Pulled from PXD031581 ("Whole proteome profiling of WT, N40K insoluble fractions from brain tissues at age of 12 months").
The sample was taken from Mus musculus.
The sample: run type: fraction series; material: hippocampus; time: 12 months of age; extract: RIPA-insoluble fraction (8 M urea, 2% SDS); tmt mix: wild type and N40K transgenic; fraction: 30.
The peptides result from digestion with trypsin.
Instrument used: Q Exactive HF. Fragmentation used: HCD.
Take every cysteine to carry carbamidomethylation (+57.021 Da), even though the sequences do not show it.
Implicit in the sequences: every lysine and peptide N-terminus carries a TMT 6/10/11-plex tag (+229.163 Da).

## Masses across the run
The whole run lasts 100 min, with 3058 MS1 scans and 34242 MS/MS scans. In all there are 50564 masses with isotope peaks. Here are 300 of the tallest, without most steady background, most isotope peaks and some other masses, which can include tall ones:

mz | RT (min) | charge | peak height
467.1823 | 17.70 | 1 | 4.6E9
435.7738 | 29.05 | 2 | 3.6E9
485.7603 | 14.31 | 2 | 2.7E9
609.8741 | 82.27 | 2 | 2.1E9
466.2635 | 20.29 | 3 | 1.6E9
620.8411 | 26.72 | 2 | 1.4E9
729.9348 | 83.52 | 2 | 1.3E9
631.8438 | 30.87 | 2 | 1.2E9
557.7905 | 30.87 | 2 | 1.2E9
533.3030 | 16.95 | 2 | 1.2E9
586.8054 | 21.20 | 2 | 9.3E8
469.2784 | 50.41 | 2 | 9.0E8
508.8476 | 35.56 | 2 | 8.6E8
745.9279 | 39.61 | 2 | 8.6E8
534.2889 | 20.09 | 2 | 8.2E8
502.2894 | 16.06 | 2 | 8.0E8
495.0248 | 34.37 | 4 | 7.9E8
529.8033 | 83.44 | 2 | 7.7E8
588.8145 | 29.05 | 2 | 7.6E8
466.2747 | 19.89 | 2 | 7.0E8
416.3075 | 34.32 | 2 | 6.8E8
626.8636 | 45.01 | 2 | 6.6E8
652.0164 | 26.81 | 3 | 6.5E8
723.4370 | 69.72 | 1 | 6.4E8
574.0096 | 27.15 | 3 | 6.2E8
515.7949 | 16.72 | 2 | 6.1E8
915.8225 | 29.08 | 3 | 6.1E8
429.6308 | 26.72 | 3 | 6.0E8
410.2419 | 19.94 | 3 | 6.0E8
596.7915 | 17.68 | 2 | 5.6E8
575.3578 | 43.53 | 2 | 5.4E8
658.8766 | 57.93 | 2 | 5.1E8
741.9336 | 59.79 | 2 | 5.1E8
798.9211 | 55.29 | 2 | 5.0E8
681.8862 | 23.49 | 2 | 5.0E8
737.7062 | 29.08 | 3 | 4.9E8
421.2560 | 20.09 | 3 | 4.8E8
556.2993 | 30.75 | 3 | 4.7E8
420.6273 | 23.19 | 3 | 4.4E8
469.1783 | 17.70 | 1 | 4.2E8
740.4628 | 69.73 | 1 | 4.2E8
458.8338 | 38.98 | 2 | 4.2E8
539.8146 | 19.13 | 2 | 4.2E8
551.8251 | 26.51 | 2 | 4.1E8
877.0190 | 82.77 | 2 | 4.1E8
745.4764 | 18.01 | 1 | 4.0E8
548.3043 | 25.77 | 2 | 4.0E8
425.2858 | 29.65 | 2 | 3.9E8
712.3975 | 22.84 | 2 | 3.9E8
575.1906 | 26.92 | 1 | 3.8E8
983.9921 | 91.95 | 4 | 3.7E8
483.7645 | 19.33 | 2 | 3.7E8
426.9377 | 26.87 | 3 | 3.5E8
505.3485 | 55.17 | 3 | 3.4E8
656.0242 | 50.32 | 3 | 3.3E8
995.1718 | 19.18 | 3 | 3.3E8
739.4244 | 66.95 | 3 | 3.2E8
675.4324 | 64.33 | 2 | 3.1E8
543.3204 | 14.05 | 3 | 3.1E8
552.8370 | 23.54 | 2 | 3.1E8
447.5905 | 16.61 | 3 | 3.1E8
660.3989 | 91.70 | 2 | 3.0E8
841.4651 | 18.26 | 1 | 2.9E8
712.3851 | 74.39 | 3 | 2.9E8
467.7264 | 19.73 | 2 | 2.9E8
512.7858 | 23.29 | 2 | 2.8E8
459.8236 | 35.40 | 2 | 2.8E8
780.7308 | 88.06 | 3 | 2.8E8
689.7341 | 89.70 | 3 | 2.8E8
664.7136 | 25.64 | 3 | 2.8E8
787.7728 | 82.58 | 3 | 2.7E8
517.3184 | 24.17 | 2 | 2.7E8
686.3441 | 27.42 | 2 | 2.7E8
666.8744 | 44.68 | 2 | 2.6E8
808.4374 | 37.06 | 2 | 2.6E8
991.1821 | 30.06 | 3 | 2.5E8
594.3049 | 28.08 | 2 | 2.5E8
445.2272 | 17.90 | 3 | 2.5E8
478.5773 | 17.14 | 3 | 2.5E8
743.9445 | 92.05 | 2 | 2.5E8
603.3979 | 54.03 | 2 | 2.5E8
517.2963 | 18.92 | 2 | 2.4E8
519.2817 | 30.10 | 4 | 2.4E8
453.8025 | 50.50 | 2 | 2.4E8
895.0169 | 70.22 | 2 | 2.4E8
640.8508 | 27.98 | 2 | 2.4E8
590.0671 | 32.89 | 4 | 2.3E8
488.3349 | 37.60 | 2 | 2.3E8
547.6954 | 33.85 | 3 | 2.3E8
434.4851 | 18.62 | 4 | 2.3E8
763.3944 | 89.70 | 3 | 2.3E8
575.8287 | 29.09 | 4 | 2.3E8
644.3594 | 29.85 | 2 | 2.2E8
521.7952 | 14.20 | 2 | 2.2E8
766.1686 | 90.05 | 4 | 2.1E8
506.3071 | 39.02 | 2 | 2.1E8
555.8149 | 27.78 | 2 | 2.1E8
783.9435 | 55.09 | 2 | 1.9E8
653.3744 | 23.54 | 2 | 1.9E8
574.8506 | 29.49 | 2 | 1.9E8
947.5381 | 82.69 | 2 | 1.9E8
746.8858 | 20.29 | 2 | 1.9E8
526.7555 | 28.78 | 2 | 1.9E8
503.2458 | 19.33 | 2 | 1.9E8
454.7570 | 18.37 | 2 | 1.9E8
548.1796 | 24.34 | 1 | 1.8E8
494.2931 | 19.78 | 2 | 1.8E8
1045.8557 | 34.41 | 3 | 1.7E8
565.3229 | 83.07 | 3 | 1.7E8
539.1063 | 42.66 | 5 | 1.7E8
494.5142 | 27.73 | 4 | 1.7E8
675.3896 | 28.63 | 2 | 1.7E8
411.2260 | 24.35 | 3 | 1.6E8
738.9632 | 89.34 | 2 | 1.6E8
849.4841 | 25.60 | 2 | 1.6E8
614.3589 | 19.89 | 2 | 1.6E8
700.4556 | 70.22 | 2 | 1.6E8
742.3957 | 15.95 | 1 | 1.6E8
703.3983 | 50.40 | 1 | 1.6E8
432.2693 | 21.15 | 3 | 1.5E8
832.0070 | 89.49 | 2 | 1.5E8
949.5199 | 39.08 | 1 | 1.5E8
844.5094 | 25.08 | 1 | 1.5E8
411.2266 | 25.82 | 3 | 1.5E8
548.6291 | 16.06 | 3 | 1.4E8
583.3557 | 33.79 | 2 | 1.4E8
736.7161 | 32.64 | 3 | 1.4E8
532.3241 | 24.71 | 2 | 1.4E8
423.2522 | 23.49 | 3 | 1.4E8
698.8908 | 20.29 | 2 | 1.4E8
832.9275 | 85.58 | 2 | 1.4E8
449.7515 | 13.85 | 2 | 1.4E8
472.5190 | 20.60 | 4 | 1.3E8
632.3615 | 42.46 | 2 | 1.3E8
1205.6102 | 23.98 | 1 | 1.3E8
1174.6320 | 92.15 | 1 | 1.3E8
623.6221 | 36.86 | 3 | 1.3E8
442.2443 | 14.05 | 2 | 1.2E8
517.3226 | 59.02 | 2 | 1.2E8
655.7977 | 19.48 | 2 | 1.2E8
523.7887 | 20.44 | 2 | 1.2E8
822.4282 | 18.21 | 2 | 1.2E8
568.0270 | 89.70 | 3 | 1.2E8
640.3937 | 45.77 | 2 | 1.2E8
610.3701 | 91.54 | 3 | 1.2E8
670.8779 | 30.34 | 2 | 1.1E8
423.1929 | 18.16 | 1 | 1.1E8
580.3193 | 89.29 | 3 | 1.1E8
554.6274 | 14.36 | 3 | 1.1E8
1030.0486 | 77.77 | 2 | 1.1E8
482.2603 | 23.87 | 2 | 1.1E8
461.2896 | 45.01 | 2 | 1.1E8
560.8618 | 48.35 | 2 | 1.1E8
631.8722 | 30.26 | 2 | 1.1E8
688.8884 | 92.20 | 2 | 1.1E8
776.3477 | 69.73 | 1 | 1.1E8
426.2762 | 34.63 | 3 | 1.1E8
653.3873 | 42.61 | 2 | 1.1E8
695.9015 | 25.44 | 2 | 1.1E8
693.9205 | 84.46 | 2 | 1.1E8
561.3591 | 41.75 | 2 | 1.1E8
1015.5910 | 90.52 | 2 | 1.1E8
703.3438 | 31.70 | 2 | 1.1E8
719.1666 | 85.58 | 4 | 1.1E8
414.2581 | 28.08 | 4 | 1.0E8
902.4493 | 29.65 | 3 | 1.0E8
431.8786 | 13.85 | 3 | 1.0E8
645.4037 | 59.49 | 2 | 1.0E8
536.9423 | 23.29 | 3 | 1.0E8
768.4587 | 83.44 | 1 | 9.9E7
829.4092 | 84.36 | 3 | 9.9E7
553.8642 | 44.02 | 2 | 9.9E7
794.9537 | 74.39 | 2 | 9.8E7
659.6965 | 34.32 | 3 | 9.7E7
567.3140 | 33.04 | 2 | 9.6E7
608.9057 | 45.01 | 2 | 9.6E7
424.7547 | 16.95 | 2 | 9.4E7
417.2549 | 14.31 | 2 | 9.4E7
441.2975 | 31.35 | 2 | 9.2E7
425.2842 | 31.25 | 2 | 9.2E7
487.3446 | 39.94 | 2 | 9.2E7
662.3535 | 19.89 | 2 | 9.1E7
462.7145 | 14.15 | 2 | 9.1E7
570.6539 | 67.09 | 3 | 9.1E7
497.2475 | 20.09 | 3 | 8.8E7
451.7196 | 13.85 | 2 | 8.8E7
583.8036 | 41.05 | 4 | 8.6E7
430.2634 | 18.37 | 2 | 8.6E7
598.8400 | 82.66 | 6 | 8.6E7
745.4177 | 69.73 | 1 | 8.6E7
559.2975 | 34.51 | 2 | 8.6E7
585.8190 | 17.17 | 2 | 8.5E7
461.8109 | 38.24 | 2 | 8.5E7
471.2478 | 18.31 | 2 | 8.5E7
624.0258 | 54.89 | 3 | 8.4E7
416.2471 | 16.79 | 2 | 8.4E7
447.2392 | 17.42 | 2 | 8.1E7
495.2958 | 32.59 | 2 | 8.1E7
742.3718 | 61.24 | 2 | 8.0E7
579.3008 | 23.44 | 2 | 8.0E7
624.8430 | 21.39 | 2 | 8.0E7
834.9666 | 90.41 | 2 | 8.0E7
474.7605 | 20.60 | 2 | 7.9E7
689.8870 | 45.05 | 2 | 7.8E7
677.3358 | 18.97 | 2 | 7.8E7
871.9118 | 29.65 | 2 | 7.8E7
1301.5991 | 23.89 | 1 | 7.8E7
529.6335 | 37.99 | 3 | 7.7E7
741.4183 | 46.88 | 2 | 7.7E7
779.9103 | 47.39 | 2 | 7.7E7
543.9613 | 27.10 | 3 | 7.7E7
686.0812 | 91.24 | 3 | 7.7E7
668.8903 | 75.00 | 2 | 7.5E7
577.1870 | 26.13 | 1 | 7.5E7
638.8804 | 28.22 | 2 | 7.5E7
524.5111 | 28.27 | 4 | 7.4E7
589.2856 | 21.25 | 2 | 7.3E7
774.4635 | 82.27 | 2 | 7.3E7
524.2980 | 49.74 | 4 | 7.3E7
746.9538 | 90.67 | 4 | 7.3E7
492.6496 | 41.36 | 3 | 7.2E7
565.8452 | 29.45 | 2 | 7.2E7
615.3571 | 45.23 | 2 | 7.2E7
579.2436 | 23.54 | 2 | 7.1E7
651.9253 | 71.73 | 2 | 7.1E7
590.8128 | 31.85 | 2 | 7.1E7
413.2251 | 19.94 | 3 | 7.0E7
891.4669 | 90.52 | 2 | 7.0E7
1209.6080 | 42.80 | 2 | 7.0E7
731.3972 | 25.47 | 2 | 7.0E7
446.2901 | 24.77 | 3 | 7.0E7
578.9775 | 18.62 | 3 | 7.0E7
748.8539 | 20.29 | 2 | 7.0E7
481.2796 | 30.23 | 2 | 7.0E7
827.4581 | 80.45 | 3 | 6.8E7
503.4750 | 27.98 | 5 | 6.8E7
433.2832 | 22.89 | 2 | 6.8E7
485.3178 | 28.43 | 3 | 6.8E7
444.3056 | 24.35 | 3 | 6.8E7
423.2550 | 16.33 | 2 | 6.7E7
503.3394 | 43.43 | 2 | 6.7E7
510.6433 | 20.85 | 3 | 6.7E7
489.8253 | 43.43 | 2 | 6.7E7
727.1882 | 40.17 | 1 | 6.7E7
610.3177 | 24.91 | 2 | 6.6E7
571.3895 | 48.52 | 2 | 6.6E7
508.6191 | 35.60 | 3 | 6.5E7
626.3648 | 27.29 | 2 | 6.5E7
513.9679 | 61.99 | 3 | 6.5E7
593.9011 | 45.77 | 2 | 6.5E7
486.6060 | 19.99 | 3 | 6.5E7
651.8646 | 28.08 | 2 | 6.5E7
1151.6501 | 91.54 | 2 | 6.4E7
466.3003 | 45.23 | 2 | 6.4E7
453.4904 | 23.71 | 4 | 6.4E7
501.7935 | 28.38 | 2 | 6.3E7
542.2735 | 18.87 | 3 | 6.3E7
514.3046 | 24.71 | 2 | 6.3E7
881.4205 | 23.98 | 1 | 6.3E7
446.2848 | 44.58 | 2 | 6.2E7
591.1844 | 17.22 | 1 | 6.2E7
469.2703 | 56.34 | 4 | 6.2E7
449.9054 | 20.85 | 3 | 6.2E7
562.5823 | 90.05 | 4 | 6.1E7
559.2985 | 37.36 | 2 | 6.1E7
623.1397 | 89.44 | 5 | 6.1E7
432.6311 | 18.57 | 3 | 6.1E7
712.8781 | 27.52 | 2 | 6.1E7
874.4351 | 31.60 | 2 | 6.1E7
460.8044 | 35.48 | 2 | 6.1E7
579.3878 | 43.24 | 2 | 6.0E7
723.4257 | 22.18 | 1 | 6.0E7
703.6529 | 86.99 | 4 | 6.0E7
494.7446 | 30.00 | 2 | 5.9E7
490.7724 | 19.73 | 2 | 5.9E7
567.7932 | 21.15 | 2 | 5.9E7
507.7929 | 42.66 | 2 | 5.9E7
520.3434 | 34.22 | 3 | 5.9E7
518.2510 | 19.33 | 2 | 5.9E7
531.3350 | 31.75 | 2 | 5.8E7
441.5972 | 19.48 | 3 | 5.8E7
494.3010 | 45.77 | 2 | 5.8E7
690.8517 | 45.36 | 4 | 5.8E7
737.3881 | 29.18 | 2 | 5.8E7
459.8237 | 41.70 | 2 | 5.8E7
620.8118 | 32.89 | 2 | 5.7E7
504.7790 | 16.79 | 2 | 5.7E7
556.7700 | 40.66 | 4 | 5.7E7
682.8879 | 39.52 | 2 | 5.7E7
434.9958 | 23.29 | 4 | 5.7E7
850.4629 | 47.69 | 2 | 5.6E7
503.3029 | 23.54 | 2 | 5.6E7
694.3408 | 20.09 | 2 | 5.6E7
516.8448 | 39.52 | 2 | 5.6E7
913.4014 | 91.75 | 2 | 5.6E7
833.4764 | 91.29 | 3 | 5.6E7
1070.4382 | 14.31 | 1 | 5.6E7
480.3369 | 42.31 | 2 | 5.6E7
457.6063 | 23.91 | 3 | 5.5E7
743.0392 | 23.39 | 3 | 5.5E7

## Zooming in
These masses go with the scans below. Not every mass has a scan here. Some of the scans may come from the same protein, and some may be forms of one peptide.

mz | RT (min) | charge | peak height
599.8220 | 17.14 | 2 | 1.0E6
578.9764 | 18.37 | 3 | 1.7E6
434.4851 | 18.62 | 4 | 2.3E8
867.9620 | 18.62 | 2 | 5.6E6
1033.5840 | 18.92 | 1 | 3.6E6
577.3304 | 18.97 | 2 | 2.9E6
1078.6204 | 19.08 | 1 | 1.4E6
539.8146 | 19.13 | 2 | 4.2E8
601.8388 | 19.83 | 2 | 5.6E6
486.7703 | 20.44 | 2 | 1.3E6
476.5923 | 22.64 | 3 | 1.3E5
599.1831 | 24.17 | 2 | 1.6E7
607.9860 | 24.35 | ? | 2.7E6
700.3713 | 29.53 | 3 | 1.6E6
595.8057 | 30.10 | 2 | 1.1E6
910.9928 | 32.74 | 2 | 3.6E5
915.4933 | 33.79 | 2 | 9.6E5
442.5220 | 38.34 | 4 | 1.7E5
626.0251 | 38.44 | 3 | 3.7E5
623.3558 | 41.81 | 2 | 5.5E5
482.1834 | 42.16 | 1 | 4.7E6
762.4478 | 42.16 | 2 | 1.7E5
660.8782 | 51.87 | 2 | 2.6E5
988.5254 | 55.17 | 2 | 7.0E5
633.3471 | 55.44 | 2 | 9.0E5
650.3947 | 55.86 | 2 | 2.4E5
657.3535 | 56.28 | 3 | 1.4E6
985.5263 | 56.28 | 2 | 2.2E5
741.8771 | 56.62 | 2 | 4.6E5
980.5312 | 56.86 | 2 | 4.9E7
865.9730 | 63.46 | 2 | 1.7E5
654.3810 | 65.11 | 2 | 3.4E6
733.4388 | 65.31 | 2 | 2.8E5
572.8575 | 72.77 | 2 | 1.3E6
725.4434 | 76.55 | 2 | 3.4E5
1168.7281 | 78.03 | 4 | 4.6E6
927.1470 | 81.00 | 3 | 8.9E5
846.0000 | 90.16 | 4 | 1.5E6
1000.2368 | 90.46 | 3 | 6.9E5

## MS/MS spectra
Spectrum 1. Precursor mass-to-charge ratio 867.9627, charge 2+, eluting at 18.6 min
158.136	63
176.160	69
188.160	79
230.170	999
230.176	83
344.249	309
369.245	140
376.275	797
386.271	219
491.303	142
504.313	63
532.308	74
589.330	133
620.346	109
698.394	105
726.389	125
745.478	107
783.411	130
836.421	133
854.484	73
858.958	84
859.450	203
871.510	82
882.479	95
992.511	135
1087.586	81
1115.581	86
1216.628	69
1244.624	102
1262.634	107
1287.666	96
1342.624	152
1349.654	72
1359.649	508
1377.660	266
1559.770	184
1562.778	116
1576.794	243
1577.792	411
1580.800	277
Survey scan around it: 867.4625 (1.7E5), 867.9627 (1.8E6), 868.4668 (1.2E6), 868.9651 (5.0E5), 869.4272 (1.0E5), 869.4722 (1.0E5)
Peak labels: y1 (376.275); y2 (491.303); y3 (620.346); y5 (836.421); y7 (992.511); y10 (1349.654); b1 (386.271); b8 (1115.581); b9 (1244.624); b10 (1359.649); b2-17 (532.308); b3-17 (589.330); b4-17 (726.389); b5-17 (783.411); b6-17 (882.479); b10-17 (1342.624); a8 (1087.586); a9 (1216.628); prec-18^2 (858.958); prec-17^2 (859.450); cleaved tag (230.170)
First choice: RYGHGVSEEDK
Confidence in the match: 99%

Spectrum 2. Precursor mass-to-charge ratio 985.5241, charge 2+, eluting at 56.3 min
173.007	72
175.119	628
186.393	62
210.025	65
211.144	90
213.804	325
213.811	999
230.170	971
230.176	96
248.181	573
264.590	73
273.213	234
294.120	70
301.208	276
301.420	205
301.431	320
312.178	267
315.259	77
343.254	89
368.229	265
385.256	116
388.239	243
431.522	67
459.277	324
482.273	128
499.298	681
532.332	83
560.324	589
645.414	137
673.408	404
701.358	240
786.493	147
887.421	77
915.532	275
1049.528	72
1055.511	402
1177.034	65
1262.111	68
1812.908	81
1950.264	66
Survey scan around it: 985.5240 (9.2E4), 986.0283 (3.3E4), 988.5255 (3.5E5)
Peak labels: y1 (175.119); y3 (385.256); y4 (499.298); y6 (701.358); y8 (887.421); y10 (1055.511); b1 (301.208); b2 (388.239); b3 (459.277); b4 (560.324); b5 (673.408); b6 (786.493); b7 (915.532); y3-17 (368.229); y4-17 (482.273); a1 (273.213); a4 (532.332); a5 (645.414); internal PL (211.144); cleaved tag (230.170)
First choice: ASATIIEPAGESDNPLR
Confidence in the match: 99%

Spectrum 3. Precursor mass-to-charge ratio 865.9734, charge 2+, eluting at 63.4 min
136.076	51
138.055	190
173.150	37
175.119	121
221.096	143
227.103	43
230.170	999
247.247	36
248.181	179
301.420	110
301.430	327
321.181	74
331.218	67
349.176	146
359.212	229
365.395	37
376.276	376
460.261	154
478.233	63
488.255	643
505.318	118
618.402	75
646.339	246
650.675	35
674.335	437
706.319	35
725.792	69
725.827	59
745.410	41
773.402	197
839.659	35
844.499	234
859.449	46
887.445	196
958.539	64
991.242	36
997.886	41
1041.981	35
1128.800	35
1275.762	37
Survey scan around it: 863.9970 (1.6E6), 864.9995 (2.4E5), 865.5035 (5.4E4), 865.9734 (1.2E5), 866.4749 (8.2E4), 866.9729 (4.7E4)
Peak labels: y1 (376.276); y2 (505.318); y3 (618.402); y5 (844.499); y6 (958.539); b1 (359.212); b2 (488.255); b3 (674.335); b4 (773.402); b5 (887.445); a1 (331.218); a2 (460.261); a3 (646.339); a4 (745.410); a5 (859.449); internal PE (227.103); cleaved tag (230.170)
First choice: EEWVNPELEK
Confidence in the match: 99%

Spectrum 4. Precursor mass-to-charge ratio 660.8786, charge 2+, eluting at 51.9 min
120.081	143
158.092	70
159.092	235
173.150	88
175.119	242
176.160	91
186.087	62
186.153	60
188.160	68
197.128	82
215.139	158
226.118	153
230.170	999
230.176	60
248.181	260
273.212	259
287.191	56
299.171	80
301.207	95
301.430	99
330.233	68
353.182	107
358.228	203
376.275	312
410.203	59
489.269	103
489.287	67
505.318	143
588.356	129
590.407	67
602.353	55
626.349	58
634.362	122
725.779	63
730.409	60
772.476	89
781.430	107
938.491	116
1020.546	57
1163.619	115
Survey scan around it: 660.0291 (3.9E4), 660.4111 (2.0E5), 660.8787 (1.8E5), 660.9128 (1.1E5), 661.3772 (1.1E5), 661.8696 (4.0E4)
Peak labels: y1 (175.119); y9 (1020.546); b1 (301.207); b3 (489.287); b4 (588.356); b6 (772.476); y1-17 (158.092); a1 (273.212); Imm-W (159.092); cleaved tag (230.170)
First choice: ATSVALTWSR
Confidence in the match: 99%

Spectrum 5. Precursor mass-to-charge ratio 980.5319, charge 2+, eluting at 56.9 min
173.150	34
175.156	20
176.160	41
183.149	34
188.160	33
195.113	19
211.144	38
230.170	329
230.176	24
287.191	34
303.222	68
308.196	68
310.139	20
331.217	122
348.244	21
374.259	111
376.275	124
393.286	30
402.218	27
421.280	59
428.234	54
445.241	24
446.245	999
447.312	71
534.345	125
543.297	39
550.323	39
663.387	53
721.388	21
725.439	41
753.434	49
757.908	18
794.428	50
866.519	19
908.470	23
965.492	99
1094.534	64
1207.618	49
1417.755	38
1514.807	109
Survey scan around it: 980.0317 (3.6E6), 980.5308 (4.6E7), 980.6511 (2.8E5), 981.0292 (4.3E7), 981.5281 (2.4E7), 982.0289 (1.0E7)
Peak labels: y1 (376.275); y2 (447.312); y3 (534.345); y4 (663.387); y5 (794.428); y6 (908.470); y7 (965.492); y8 (1094.534); y9 (1207.618); y11 (1417.755); y12 (1514.807); y12^2 (757.908); b1 (331.217); b2 (446.245); b3 (543.297); b5 (753.434); b6 (866.519); b2-18 (428.234); a1 (303.222); a5 (725.439); internal PI-28 (183.149); internal PP (195.113); internal PI (211.144); internal PPI (308.196); internal DPP (310.139); internal PPII (421.280); internal PPIIE (550.323); cleaved tag (230.170)
First choice: TDPPIIEGNMESAK
Confidence in the match: 99%

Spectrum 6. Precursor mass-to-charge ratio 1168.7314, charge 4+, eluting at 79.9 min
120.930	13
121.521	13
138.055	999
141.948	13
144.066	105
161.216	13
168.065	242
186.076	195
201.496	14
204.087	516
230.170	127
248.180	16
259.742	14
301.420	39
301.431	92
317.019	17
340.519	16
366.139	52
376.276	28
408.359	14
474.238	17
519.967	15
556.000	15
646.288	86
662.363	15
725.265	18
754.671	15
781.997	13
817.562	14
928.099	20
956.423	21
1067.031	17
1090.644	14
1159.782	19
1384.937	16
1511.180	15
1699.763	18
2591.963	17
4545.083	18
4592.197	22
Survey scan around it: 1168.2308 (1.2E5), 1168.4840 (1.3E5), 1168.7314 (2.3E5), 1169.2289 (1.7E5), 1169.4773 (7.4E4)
Peak labels: -
First choice: no peptide assigned

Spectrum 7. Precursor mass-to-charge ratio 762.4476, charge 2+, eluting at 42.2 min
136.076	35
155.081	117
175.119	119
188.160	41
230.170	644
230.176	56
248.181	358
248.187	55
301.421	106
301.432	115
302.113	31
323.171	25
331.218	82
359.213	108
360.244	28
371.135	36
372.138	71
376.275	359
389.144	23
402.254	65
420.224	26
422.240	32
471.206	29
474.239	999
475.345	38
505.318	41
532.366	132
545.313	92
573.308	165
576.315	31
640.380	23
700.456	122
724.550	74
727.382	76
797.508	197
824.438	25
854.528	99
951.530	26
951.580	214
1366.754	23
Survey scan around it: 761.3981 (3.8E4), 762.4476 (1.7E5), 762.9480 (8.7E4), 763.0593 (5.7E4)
Peak labels: y1 (376.275); y2 (475.345); y3 (532.366); y5 (700.456); y6 (797.508); y7 (854.528); y8 (951.580); b1 (359.213); b2 (474.239); b3 (573.308); b5 (727.382); b6 (824.438); a1 (331.218); a3 (545.313); internal PG (155.081); internal GPPA (323.171); internal PGPPA (420.224); internal PPAGV (422.240); cleaved tag (230.170)
First choice: EDVPGPPAGVK
Confidence in the match: 99%

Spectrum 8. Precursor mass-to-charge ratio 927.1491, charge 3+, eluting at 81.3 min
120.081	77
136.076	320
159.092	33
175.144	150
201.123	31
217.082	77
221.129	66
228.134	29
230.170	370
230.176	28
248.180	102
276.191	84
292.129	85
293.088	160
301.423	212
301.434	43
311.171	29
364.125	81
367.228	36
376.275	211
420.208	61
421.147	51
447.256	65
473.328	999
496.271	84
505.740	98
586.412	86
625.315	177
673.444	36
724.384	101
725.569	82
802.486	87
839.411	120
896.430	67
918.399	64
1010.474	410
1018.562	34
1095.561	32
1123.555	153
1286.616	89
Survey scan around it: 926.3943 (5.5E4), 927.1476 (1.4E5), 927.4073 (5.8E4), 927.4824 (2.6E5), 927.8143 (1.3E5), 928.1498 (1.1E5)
Peak labels: y1 (376.275); y2 (473.328); y3 (586.412); y4 (673.444); y5 (802.486); y7 (1018.562); b1 (367.228); b2 (496.271); b3 (625.315); b4 (724.384); b5 (839.411); b5^2 (420.208); b6 (896.430); b7 (1010.474); b7^2 (505.740); b8 (1123.555); b9 (1286.616); a8 (1095.561); internal VT (201.123); internal SE (217.082); internal NI (228.134); internal YQ (292.129); Imm-F (120.081); Imm-Y (136.076); cleaved tag (230.170)
First choice: HEEVDGNIYQVTFSEESLPK
Confidence in the match: 99%

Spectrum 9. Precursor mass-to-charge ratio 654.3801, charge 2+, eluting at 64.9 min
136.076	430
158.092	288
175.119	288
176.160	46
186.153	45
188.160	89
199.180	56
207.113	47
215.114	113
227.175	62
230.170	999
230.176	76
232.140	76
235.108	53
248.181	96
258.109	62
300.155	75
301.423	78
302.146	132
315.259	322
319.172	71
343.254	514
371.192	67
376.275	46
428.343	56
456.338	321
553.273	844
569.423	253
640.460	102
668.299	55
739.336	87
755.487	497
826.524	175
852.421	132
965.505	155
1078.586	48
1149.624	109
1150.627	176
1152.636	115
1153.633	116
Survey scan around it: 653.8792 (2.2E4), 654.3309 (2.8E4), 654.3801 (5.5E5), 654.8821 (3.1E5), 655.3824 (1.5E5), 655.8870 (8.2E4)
Peak labels: y1 (175.119); y2 (232.140); y3 (319.172); y5 (553.273); y6 (668.299); y7 (739.336); y8 (852.421); y9 (965.505); b1 (343.254); b2 (456.338); b3 (569.423); b4 (640.460); b5 (755.487); b6 (826.524); y1-17 (158.092); y2-17 (215.114); y3-17 (302.146); a1 (315.259); a2 (428.343); internal LL-28 (199.180); internal AY-28 (207.113); internal LL (227.175); internal AY (235.108); internal ADA (258.109); internal LAD (300.155); internal LADA (371.192); Imm-Y (136.076); cleaved tag (230.170)
First choice: LLLADAYSGR
Confidence in the match: 99%

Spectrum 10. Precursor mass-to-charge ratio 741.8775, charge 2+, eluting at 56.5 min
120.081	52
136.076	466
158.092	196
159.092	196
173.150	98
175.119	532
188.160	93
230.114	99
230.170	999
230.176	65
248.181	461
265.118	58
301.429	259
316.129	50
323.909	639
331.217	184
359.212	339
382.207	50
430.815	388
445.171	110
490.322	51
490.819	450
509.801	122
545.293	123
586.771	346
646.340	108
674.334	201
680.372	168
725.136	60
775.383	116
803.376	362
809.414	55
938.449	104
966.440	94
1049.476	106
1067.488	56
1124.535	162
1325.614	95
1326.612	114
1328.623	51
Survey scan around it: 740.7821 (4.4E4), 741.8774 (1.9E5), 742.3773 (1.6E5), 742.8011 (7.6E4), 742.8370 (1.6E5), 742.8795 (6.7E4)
Peak labels: y1 (175.119); y5 (680.372); y6 (809.414); y7 (938.449); y8 (1124.535); b1 (359.212); b2 (545.293); b3 (674.334); b4 (803.376); b5 (966.440); b6 (1067.488); y1-17 (158.092); b6-18 (1049.476); a1 (331.217); a3 (646.340); a4 (775.383); internal TQ (230.114); internal YT (265.118); internal WE (316.129); internal WEE (445.171); Imm-Y (136.076); Imm-W (159.092); cleaved tag (230.170)
First choice: EWEEYTQIR
Confidence in the match: 99%

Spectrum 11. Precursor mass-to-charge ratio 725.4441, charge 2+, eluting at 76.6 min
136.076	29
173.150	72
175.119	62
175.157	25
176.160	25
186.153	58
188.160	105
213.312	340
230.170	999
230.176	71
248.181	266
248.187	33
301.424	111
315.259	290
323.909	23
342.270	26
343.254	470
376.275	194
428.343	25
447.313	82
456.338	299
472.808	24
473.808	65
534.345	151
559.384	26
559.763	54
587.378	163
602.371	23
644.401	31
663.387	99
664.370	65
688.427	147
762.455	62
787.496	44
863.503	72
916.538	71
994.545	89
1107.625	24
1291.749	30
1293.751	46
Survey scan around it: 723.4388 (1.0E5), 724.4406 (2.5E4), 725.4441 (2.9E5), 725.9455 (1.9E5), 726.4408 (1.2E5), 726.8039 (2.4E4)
Peak labels: y1 (376.275); y2 (447.313); y3 (534.345); y4 (663.387); y5 (762.455); y6 (863.503); y7 (994.545); y8 (1107.625); b1 (343.254); b2 (456.338); b3 (587.378); b4 (688.427); b5 (787.496); b6 (916.538); a1 (315.259); a2 (428.343); a3 (559.384); cleaved tag (230.170)
First choice: LLMTVESAK
Confidence in the match: 99%

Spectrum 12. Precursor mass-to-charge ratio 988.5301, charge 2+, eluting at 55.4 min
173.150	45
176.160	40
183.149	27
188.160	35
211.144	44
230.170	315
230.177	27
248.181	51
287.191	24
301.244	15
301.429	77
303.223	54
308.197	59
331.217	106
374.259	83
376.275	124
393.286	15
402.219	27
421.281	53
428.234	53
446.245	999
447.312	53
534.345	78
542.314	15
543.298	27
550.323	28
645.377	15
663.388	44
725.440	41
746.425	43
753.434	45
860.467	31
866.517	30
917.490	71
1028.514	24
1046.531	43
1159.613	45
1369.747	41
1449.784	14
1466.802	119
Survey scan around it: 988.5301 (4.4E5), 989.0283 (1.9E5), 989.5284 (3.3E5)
Against scan 5, this peptide measures about 16.00 Da heavier. The peaks in common include scan 5's b2, b3, b5, b6, y1, y2, y3 and y4.
Peak labels: y1 (376.275); y2 (447.312); y3 (534.345); y4 (663.388); b1 (331.217); b2 (446.245); b3 (543.298); b5 (753.434); b6 (866.517); y4-18 (645.377); y5-64 (746.425); y6-64 (860.467); y7-64 (917.490); y8-64 (1046.531); y9-64 (1159.613); y11-64 (1369.747); y12-64 (1466.802); b2-18 (428.234); a1 (303.223); a5 (725.440); internal PI-28 (183.149); internal PI (211.144); internal PPI (308.197); internal PPII (421.281); internal PPIIE (550.323); cleaved tag (230.170)
First choice: TDPPIIEGNM[Oxidation]ESAK
Confidence in the match: 99%

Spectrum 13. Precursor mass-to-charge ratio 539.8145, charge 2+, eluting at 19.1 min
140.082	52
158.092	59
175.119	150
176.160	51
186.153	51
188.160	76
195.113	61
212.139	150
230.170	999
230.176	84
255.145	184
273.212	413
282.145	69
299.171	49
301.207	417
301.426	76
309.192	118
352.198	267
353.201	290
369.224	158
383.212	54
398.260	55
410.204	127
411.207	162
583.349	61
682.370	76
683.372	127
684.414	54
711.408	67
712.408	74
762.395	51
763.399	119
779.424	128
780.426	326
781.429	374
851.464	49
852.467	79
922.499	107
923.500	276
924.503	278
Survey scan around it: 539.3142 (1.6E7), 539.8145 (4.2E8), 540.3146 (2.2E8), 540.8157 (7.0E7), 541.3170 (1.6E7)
Peak labels: y1 (175.119); y3 (369.224); b1 (301.207); b2 (398.260); y1-17 (158.092); y2-17 (255.145); y3-17 (352.198); a1 (273.212); internal PPS (282.145); internal PPSQ (410.204); cleaved tag (230.170)
First choice: APPSQPPR
Confidence in the match: 98%

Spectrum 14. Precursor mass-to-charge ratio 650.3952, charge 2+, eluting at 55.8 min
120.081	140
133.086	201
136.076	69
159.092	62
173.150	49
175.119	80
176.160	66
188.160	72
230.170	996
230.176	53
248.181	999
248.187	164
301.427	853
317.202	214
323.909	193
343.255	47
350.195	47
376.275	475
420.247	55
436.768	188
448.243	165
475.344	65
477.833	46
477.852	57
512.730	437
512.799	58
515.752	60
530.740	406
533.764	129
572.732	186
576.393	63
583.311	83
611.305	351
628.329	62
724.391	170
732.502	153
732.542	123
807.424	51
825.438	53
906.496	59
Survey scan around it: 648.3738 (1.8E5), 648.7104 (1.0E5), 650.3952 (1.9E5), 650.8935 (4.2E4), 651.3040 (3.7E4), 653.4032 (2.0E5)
Peak labels: y1 (376.275); y2 (475.344); y3 (576.393); b1 (317.202); b2 (448.243); b3 (611.305); b4 (724.391); b5 (825.438); b5-18 (807.424); b6-18 (906.496); a2 (420.247); a3 (583.311); Imm-Y (136.076); cleaved tag (230.170)
First choice: SMYLTVK
Confidence in the match: 95%

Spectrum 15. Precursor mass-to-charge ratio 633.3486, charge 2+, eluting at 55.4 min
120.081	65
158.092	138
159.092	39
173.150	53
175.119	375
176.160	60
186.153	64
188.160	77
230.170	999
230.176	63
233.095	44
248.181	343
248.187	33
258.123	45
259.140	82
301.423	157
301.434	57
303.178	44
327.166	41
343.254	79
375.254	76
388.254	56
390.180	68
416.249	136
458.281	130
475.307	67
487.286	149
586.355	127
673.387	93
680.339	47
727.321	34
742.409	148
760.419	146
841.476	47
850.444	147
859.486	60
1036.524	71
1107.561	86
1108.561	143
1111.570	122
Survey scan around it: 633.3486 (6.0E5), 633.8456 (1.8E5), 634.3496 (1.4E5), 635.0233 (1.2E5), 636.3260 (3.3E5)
Peak labels: y1 (175.119); y6 (680.339); y8 (850.444); b1 (416.249); b2 (487.286); b3 (586.355); b4 (673.387); b5 (760.419); b6 (859.486); y1-17 (158.092); y2-17 (259.140); y3-17 (390.180); b5-18 (742.409); b6-18 (841.476); a1 (388.254); Imm-W (159.092); cleaved tag (230.170)
First choice: WAVSSVMTR
Confidence in the match: 99%

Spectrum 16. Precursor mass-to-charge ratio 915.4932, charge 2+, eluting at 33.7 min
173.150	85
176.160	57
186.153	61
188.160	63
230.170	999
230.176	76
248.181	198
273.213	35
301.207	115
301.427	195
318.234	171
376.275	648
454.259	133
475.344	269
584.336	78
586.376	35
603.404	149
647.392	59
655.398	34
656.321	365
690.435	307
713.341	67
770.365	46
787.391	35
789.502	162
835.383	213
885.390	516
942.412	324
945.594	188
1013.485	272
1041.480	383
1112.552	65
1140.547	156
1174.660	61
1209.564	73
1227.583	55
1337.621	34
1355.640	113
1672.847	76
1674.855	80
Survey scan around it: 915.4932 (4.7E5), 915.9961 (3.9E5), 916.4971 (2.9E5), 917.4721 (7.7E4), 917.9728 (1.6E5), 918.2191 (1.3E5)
Peak labels: y1 (376.275); y2 (475.344); y3 (603.404); y4 (690.435); y5 (789.502); y7 (945.594); y10 (1174.660); b1 (301.207); b2 (454.259); b4 (656.321); b5 (713.341); b6 (770.365); b7 (885.390); b8 (942.412); b9 (1041.480); b10 (1140.547); b11 (1227.583); b12 (1355.640); y3-17 (586.376); b11-18 (1209.564); b12-18 (1337.621); a1 (273.213); a9 (1013.485); a10 (1112.552); cleaved tag (230.170)
First choice: AH[Oxidation]SDGGDGVVSQVK
Confidence in the match: 90%

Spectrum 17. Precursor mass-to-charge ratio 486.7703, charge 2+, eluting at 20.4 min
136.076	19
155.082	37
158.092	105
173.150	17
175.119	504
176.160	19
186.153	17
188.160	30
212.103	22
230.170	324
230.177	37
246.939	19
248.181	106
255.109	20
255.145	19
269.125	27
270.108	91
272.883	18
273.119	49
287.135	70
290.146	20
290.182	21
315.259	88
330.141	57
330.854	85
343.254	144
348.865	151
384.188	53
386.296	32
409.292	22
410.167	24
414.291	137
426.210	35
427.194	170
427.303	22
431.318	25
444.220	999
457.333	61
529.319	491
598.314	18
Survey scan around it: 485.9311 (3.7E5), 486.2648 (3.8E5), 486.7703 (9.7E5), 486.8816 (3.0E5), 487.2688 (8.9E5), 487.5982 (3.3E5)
Peak labels: y1 (175.119); y2 (290.146); y4 (444.220); b1 (343.254); b2 (414.291); b3 (529.319); y1-17 (158.092); y2-17 (273.119); y3-17 (330.141); y4-18 (426.210); y4-17 (427.194); a1 (315.259); a2 (386.296); internal PG (155.082); internal DPG (270.108); cleaved tag (230.170)
First choice: LADPGDR
Confidence in the match: 99%

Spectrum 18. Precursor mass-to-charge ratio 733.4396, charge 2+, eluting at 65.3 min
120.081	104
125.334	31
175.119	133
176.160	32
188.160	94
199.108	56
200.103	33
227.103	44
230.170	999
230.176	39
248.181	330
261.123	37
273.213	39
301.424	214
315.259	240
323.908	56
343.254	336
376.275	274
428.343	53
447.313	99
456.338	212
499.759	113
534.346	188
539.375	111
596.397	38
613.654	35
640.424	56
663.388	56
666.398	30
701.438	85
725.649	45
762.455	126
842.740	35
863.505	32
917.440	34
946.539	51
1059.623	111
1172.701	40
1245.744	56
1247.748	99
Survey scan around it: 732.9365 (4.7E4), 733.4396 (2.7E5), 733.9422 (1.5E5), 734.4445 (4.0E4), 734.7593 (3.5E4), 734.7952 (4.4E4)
Against scan 11, the neutral mass is about 15.99 Da heavier. The peaks in common include scan 11's b1, b2, y1, y2, y3, y4, y5 and y6.
Peak labels: y1 (376.275); y2 (447.313); y3 (534.346); y4 (663.388); y5 (762.455); y6 (863.505); b1 (343.254); b2 (456.338); y7-64 (946.539); y8-64 (1059.623); b3-64 (539.375); b4-64 (640.424); a1 (315.259); a2 (428.343); prec-64^2 (701.438); cleaved tag (230.170)
First choice: LLM[Oxidation]TVESAK
Confidence in the match: 99%

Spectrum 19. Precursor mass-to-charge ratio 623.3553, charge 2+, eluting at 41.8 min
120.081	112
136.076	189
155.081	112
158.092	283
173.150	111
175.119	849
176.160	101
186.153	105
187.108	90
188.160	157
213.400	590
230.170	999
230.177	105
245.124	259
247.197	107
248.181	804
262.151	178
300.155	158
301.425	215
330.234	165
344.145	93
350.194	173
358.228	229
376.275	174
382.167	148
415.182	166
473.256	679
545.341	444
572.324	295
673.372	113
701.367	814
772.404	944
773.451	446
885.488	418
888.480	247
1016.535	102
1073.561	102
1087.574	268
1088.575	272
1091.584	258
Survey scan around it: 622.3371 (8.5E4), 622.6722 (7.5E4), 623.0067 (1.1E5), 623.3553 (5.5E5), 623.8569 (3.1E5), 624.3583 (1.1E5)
Peak labels: y1 (175.119); y2 (262.151); y5 (545.341); y7 (773.451); y8 (888.480); b1 (358.228); b2 (473.256); b3 (572.324); b4 (701.367); b5 (772.404); b6 (885.488); y1-17 (158.092); y2-17 (245.124); a1 (330.234); a4 (673.372); internal VS (187.108); internal VEA (300.155); internal DVE (344.145); internal DVEA (415.182); cleaved tag (230.170)
First choice: QDVEALVSR
Confidence in the match: 99%

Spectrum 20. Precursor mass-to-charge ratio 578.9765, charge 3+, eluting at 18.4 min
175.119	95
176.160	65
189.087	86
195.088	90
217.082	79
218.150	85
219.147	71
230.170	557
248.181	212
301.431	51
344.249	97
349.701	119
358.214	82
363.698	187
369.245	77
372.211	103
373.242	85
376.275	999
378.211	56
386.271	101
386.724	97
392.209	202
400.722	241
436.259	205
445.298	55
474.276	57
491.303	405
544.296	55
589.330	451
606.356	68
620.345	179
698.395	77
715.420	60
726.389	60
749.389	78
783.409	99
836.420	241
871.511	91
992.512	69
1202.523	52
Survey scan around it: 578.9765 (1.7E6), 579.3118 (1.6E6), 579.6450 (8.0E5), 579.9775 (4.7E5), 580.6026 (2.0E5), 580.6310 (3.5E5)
The same neutral mass as scan 1, in a different charge state and at about the same time. Recurring here: that scan's b1, y1, y2, y3, y5 and y7.
Peak labels: y1 (376.275); y2 (491.303); y3 (620.345); y4 (749.389); y5 (836.420); y7 (992.512); b1 (386.271); b3 (606.356); b4^2 (372.211); b5^2 (400.722); y2-17 (474.276); b3-17 (589.330); b4-17 (726.389); b4-17^2 (363.698); b5-17 (783.409); b5-17^2 (392.209); internal SE-28 (189.087); internal GH (195.088); internal SE (217.082); cleaved tag (230.170)
First choice: RYGHGVSEEDK
Confidence in the match: 99%

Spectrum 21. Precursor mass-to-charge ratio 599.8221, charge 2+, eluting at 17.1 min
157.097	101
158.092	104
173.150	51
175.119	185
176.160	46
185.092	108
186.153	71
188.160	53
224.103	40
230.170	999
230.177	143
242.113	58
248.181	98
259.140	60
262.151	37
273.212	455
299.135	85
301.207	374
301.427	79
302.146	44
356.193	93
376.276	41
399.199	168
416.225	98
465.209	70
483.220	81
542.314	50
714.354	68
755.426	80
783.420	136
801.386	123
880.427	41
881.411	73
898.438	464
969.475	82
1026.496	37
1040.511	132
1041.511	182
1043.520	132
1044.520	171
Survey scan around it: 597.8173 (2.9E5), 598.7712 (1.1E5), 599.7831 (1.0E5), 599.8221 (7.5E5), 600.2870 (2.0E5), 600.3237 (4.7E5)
Peak labels: y1 (175.119); y4 (416.225); y8 (714.354); y9 (801.386); y10 (898.438); b1 (301.207); b4 (542.314); b7 (783.420); y1-17 (158.092); y3-17 (302.146); y4-17 (399.199); y10-18 (880.427); y10-17 (881.411); a1 (273.212); a7 (755.426); internal PS-28 (157.097); internal PS (185.092); internal PSG-18 (224.103); internal PSG (242.113); internal PSGG (299.135); internal PSGGPS (483.220); cleaved tag (230.170)
First choice: APSGGPSPSGR
Confidence in the match: 99%

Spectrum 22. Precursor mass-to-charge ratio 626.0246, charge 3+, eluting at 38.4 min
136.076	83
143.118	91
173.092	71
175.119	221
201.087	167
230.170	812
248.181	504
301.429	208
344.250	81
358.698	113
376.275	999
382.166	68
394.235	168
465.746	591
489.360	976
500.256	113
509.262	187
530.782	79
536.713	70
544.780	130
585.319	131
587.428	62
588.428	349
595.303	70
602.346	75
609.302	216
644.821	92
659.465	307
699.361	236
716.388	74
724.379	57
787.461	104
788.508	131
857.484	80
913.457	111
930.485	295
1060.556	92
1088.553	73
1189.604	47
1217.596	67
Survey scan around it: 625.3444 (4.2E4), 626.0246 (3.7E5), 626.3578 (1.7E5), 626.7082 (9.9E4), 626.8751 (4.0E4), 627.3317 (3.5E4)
Peak labels: y1 (376.275); y2 (489.360); y3 (588.428); y4 (659.465); y5 (788.508); b3 (602.346); b4 (716.388); b4^2 (358.698); b6 (930.485); b6^2 (465.746); b7^2 (509.262); b8 (1088.553); b8^2 (544.780); b9 (1217.596); b9^2 (609.302); b10^2 (644.821); b3-17 (585.319); b4-17 (699.361); b6-17 (913.457); b7-18^2 (500.256); a8 (1060.556); a9 (1189.604); internal AE-28 (173.092); internal AE (201.087); cleaved tag (230.170)
First choice: RSENVDSAEAVLK
Confidence in the match: 99%

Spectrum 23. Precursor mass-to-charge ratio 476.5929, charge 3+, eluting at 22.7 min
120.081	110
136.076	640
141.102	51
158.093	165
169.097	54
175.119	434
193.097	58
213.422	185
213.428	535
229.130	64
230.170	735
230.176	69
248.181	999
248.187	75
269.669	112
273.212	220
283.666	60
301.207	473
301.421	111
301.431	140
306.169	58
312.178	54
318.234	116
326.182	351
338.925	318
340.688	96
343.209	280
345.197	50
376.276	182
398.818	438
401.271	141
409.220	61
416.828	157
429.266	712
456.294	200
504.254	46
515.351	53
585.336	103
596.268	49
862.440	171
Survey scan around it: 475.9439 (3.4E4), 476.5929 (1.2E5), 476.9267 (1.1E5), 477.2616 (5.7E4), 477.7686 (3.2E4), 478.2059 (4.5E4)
Peak labels: y1 (175.119); y3 (343.209); y4 (456.294); y5 (585.336); y8 (862.440); b1 (301.207); b2 (429.266); b3^2 (283.666); b4^2 (312.178); b5^2 (340.688); y1-17 (158.093); y2-17 (229.130); y3-17 (326.182); a1 (273.212); a2 (401.271); internal PA-28 (141.102); internal PA (169.097); Imm-Y (136.076); cleaved tag (230.170)
First choice: AQHGGYEIPAR
Confidence in the match: 99%

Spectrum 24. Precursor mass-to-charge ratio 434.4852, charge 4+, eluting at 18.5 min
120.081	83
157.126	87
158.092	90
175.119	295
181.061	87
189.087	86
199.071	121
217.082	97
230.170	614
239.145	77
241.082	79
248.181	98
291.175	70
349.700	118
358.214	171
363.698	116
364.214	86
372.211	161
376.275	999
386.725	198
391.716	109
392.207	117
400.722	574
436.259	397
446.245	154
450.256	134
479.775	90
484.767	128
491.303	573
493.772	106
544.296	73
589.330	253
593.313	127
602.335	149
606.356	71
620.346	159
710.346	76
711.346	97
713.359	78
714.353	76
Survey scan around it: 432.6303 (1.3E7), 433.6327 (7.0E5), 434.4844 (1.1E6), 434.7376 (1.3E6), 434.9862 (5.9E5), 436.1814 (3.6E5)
The same neutral mass as scan 1, at another charge and at about the same time. Shared peaks include scan 1's y1, y2 and y3.
Peak labels: y1 (376.275); y2 (491.303); y3 (620.346); b3 (606.356); b4^2 (372.211); b5^2 (400.722); b6^2 (450.256); b7^2 (493.772); y3-18 (602.335); b3-17 (589.330); b4-17^2 (363.698); b5-18^2 (391.716); b5-17^2 (392.207); b7-18^2 (484.767); internal SE-28 (189.087); internal SE-18 (199.071); internal SE (217.082); cleaved tag (230.170)
First choice: RYGHGVSEEDK
Confidence in the match: 99%

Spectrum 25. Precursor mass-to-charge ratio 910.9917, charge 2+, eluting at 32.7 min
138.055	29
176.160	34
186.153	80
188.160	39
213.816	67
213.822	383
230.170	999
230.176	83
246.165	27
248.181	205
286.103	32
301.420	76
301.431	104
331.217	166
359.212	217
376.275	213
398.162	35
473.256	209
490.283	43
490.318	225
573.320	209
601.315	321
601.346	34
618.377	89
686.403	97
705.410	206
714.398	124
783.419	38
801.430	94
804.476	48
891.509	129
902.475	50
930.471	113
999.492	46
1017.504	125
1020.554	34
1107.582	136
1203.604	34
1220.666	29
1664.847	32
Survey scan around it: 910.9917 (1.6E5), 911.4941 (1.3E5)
Peak labels: y1 (376.275); y2 (490.318); y3 (618.377); y4 (705.410); y5 (804.476); y6 (891.509); y7 (1020.554); y8 (1107.582); y9 (1220.666); b1 (359.212); b2 (473.256); b3 (601.315); b4 (714.398); b5 (801.430); b6 (930.471); b7 (1017.504); b9 (1203.604); y3-17 (601.346); b5-18 (783.419); b7-18 (999.492); a1 (331.217); a3 (573.320); a4 (686.403); prec-17^2 (902.475); cleaved tag (230.170)
First choice: ENQLSESVSQNK
Confidence in the match: 99%

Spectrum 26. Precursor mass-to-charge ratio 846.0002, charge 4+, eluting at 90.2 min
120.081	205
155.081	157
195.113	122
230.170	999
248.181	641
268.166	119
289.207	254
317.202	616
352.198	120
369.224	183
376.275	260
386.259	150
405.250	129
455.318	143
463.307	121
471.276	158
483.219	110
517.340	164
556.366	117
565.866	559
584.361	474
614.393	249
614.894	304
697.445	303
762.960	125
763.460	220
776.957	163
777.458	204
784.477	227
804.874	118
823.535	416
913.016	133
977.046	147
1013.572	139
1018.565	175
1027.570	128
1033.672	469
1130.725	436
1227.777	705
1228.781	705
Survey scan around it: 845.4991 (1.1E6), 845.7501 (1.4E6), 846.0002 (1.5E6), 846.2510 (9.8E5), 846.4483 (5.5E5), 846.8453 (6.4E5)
Peak labels: y3 (369.224); y5 (823.535); y7 (1033.672); y7^2 (517.340); y8 (1130.725); y8^2 (565.866); y9 (1227.777); y9^2 (614.393); b1 (317.202); b3 (471.276); b4 (584.361); b5 (697.445); b6 (784.477); b13^2 (776.957); y3-17 (352.198); a1 (289.207); a2 (386.259); a4 (556.366); internal PG (155.081); internal PP (195.113); internal PGL (268.166); internal PPPL (405.250); internal PK (455.318); Imm-F (120.081); cleaved tag (230.170); y9^2 13C (614.894); b13^2 13C (777.458); y9 13C (1228.781)
First choice: SPGLLSPTFRPGIPSSQTVPPPLPKPPR selected as M+2
Confidence in the match: 85%
Could also be: SPGLLSPTFRPGIPSSQ[Deamidated]TVPPPLPKPPR selected as M+1 [5%]
Deamidation and a 13C precursor both add about 1 Da.

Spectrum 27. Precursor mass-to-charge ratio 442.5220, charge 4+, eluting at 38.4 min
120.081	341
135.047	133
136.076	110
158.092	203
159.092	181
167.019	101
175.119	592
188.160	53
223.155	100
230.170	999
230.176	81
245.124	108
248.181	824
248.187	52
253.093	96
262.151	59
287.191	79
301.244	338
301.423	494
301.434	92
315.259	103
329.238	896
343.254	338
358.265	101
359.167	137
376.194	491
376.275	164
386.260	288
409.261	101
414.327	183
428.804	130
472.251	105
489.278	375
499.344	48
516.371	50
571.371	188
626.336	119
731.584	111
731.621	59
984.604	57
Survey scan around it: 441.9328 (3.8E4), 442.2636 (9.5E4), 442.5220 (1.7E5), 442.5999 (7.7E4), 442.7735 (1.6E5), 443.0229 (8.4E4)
Peak labels: y1 (175.119); y2 (262.151); y3 (376.194); y4 (489.278); y5 (626.336); b1 (287.191); b2 (386.260); b3 (499.344); b4^2 (428.804); b7^2 (571.371); y1-17 (158.092); y2-17 (245.124); y3-17 (359.167); y4-17 (472.251); a2 (358.265); cleaved tag (230.170)
First choice: GVLKAVDHINSR
Confidence in the match: 99%

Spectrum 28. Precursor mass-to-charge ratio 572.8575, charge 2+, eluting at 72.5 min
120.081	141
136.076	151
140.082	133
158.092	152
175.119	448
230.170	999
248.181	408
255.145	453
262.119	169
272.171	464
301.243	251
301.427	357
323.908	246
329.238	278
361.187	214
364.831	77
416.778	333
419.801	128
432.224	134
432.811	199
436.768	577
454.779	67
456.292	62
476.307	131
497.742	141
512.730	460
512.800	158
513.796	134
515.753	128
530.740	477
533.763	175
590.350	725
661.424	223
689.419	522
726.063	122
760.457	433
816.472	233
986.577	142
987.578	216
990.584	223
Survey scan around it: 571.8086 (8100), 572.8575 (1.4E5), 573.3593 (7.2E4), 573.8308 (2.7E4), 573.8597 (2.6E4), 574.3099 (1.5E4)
Peak labels: y1 (175.119); y2 (272.171); y4 (456.292); y7 (816.472); b1 (329.238); b2 (476.307); b3 (590.350); b4 (689.419); b5 (760.457); y1-17 (158.092); y2-17 (255.145); a1 (301.243); a4 (661.424); internal FNV (361.187); internal FNVA (432.224); Imm-F (120.081); cleaved tag (230.170)
First choice: VFNVAIPR
Confidence in the match: 99%

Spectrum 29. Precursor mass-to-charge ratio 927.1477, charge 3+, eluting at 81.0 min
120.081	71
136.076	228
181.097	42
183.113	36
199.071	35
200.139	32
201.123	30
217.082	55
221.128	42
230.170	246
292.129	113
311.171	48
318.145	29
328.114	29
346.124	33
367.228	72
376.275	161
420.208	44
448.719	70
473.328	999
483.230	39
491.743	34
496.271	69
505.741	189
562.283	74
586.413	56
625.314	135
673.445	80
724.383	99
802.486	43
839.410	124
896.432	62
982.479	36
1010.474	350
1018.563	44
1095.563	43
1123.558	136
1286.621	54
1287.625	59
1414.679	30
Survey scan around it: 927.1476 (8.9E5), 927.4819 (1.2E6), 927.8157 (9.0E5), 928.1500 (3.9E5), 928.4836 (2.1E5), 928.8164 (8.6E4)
Same precursor as scan 8 and at about the same time. Shared peaks include that scan's b8, b9, y1, y2, y3, y4, y5 and y7.
Peak labels: y1 (376.275); y2 (473.328); y3 (586.413); y4 (673.445); y5 (802.486); y7 (1018.563); b1 (367.228); b2 (496.271); b3 (625.314); b4 (724.383); b5 (839.410); b5^2 (420.208); b6 (896.432); b6^2 (448.719); b7 (1010.474); b7^2 (505.741); b8 (1123.558); b8^2 (562.283); b9 (1286.621); b10 (1414.679); a7 (982.479); a8 (1095.563); internal VT-18 (183.113); internal SE-18 (199.071); internal VT (201.123); internal SE (217.082); internal YQ (292.129); internal SEE-18 (328.114); internal SEE (346.124); Imm-F (120.081); Imm-Y (136.076); cleaved tag (230.170); b9 13C (1287.625)
First choice: HEEVDGNIYQVTFSEESLPK
Confidence in the match: 99%

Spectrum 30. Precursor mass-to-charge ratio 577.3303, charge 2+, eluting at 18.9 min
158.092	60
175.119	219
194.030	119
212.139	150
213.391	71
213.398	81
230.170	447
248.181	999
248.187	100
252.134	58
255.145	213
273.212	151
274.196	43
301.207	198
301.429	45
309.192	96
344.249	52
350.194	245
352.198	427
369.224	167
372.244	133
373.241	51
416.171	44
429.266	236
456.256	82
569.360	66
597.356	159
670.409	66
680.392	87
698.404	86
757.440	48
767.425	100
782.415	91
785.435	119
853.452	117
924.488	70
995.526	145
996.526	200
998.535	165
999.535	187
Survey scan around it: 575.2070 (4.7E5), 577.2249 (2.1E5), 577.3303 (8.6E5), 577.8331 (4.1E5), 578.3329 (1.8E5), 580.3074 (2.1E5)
Peak labels: y1 (175.119); y3 (369.224); y4 (456.256); y8 (782.415); y9 (853.452); b1 (301.207); b2 (372.244); b3 (429.266); b5 (597.356); b6 (698.404); b7 (785.435); y1-17 (158.092); y2-17 (255.145); y3-17 (352.198); b6-18 (680.392); b7-18 (767.425); a1 (273.212); a2 (344.249); a5 (569.360); a6 (670.409); a7 (757.440); cleaved tag (230.170)
First choice: AAGPATSPPR
Confidence in the match: 99%

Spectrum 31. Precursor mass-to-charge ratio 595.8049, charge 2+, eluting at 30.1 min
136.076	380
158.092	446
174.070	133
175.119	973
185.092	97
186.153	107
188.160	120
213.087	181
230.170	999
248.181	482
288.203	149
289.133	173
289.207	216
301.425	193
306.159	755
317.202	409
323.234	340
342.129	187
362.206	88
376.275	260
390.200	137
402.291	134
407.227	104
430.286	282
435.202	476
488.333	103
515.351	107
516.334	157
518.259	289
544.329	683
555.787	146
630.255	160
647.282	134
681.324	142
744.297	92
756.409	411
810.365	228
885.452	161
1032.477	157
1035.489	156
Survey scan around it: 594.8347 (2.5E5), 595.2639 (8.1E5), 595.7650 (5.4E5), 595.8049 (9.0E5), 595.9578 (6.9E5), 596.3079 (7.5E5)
Peak labels: y1 (175.119); y2 (306.159); y3 (435.202); y5 (647.282); b1 (317.202); b2 (430.286); b3 (544.329); b5 (756.409); b6 (885.452); y1-17 (158.092); y2-17 (289.133); y5-17 (630.255); y6-17 (744.297); a1 (289.207); a2 (402.291); a3 (516.334); internal PD-28 (185.092); internal PD (213.087); internal PDE (342.129); cleaved tag (230.170)
First choice: SLNPDEMR
Confidence in the match: 99%

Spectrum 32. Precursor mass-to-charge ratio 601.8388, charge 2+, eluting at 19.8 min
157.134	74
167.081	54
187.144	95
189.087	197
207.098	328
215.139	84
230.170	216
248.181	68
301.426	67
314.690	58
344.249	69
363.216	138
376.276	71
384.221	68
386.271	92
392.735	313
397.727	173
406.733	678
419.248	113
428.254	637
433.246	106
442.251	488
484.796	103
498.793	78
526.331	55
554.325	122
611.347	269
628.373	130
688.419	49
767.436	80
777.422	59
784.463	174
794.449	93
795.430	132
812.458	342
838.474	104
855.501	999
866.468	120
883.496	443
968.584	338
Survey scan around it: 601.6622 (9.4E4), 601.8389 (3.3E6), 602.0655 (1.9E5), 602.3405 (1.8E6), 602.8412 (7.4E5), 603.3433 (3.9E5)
Peak labels: y2 (207.098); b1 (386.271); b5 (628.373); b5^2 (314.690); b6^2 (363.216); b7 (812.458); b7^2 (406.733); b8 (883.496); b8^2 (442.251); b9^2 (498.793); y2-18 (189.087); b4-17 (554.325); b5-17 (611.347); b7-18 (794.449); b7-17 (795.430); b7-18^2 (397.727); b8-17 (866.468); b8-18^2 (433.246); a7 (784.463); a8 (855.501); internal IT-28 (187.144); internal IT (215.139); cleaved tag (230.170)
First choice: RGGAGPSAITS
Confidence in the match: 99%

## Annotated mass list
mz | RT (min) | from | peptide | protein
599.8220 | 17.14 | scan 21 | APSGGPSPSGR | Inpp5j
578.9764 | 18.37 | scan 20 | RYGHGVSEEDK | Cntn1
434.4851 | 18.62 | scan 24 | RYGHGVSEEDK | Cntn1
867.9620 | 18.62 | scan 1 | RYGHGVSEEDK | Cntn1
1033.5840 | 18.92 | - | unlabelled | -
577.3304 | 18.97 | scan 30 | AAGPATSPPR | Inpp5j
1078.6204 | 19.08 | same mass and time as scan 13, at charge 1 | APPSQPPR | Cntn1
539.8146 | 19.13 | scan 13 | APPSQPPR | Cntn1
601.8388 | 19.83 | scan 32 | RGGAGPSAITS | Plscr3
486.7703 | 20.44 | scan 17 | LADPGDR | Plscr3
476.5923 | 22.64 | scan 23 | AQHGGYEIPAR | Klc2
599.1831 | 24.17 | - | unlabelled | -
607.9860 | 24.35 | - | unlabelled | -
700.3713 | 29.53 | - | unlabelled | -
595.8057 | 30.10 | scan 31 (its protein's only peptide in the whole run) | SLNPDEMR | Kpna1 (rests on one peptide)
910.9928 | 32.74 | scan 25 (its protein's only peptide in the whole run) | ENQLSESVSQNK | Rundc3b (rests on one peptide)
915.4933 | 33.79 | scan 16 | AH[Oxidation]SDGGDGVVSQVK | Cntn1
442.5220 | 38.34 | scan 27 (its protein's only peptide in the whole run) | GVLKAVDHINSR | Eno2 (rests on one peptide)
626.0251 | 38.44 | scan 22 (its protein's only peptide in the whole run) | RSENVDSAEAVLK | Cntnap4 (rests on one peptide)
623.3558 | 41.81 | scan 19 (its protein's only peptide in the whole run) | QDVEALVSR | Itm2a (rests on one peptide)
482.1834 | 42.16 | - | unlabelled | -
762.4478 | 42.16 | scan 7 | EDVPGPPAGVK | Dscam
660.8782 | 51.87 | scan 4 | ATSVALTWSR | Cntn1
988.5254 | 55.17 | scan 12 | TDPPIIEGNM[Oxidation]ESAK | Cntn1
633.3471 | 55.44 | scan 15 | WAVSSVMTR | Setd3
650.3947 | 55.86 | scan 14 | SMYLTVK | Dscam
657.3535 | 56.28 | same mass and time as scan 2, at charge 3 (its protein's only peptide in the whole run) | ASATIIEPAGESDNPLR | Ints4 (rests on one peptide)
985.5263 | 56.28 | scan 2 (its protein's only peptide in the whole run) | ASATIIEPAGESDNPLR | Ints4 (rests on one peptide)
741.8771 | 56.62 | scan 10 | EWEEYTQIR | Setd3
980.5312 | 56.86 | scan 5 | TDPPIIEGNMESAK | Cntn1
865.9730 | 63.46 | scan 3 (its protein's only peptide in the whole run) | EEWVNPELEK | Rab11fip5 (rests on one peptide)
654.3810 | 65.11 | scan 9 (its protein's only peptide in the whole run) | LLLADAYSGR | Kbtbd11 (rests on one peptide)
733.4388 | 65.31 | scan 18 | LLM[Oxidation]TVESAK | Setd3
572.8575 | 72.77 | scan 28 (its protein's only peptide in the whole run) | VFNVAIPR | Fbxo3 (rests on one peptide)
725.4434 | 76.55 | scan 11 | LLMTVESAK | Setd3
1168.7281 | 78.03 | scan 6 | unlabelled | -
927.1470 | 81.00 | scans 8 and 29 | HEEVDGNIYQVTFSEESLPK | Inpp5j
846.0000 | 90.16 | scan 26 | SPGLLSPTFRPGIPSSQTVPPPLPKPPR selected as M+2 | Inpp5j
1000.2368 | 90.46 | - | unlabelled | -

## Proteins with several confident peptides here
- Scans 1, 4, 5, 12, 13, 16, 20 and 24: 5 peptides of Contactin-1 (Cntn1, P12960). These scans cover residues 27-37, 619-628, 656-669, 905-912 and 980-993 of its 1020 residues.
- Scans 7 and 14: 2 peptides of Cell adhesion molecule DSCAM (Dscam, Q9ERC8). These scans cover residues 779-785 and 1186-1196 of its 2013 residues.
- Scans 8, 21, 26, 29 and 30: 4 peptides of Phosphatidylinositol 4,5-bisphosphate 5-phosphatase A (Inpp5j, P59644). These scans cover residues 260-269, 320-347, 685-695 and 791-810 of its 1003 residues.
- Scans 10, 11, 15 and 18: 3 peptides of Actin-histidine N-methyltransferase (Setd3, Q91WC0). These scans cover residues 46-54, 127-135 and 246-254 of its 594 residues.
- Scans 17 and 32: 2 peptides of Phospholipid scramblase 3 (Plscr3, Q9JIZ9). These scans cover residues 142-148 and 286-296 of its 296 residues.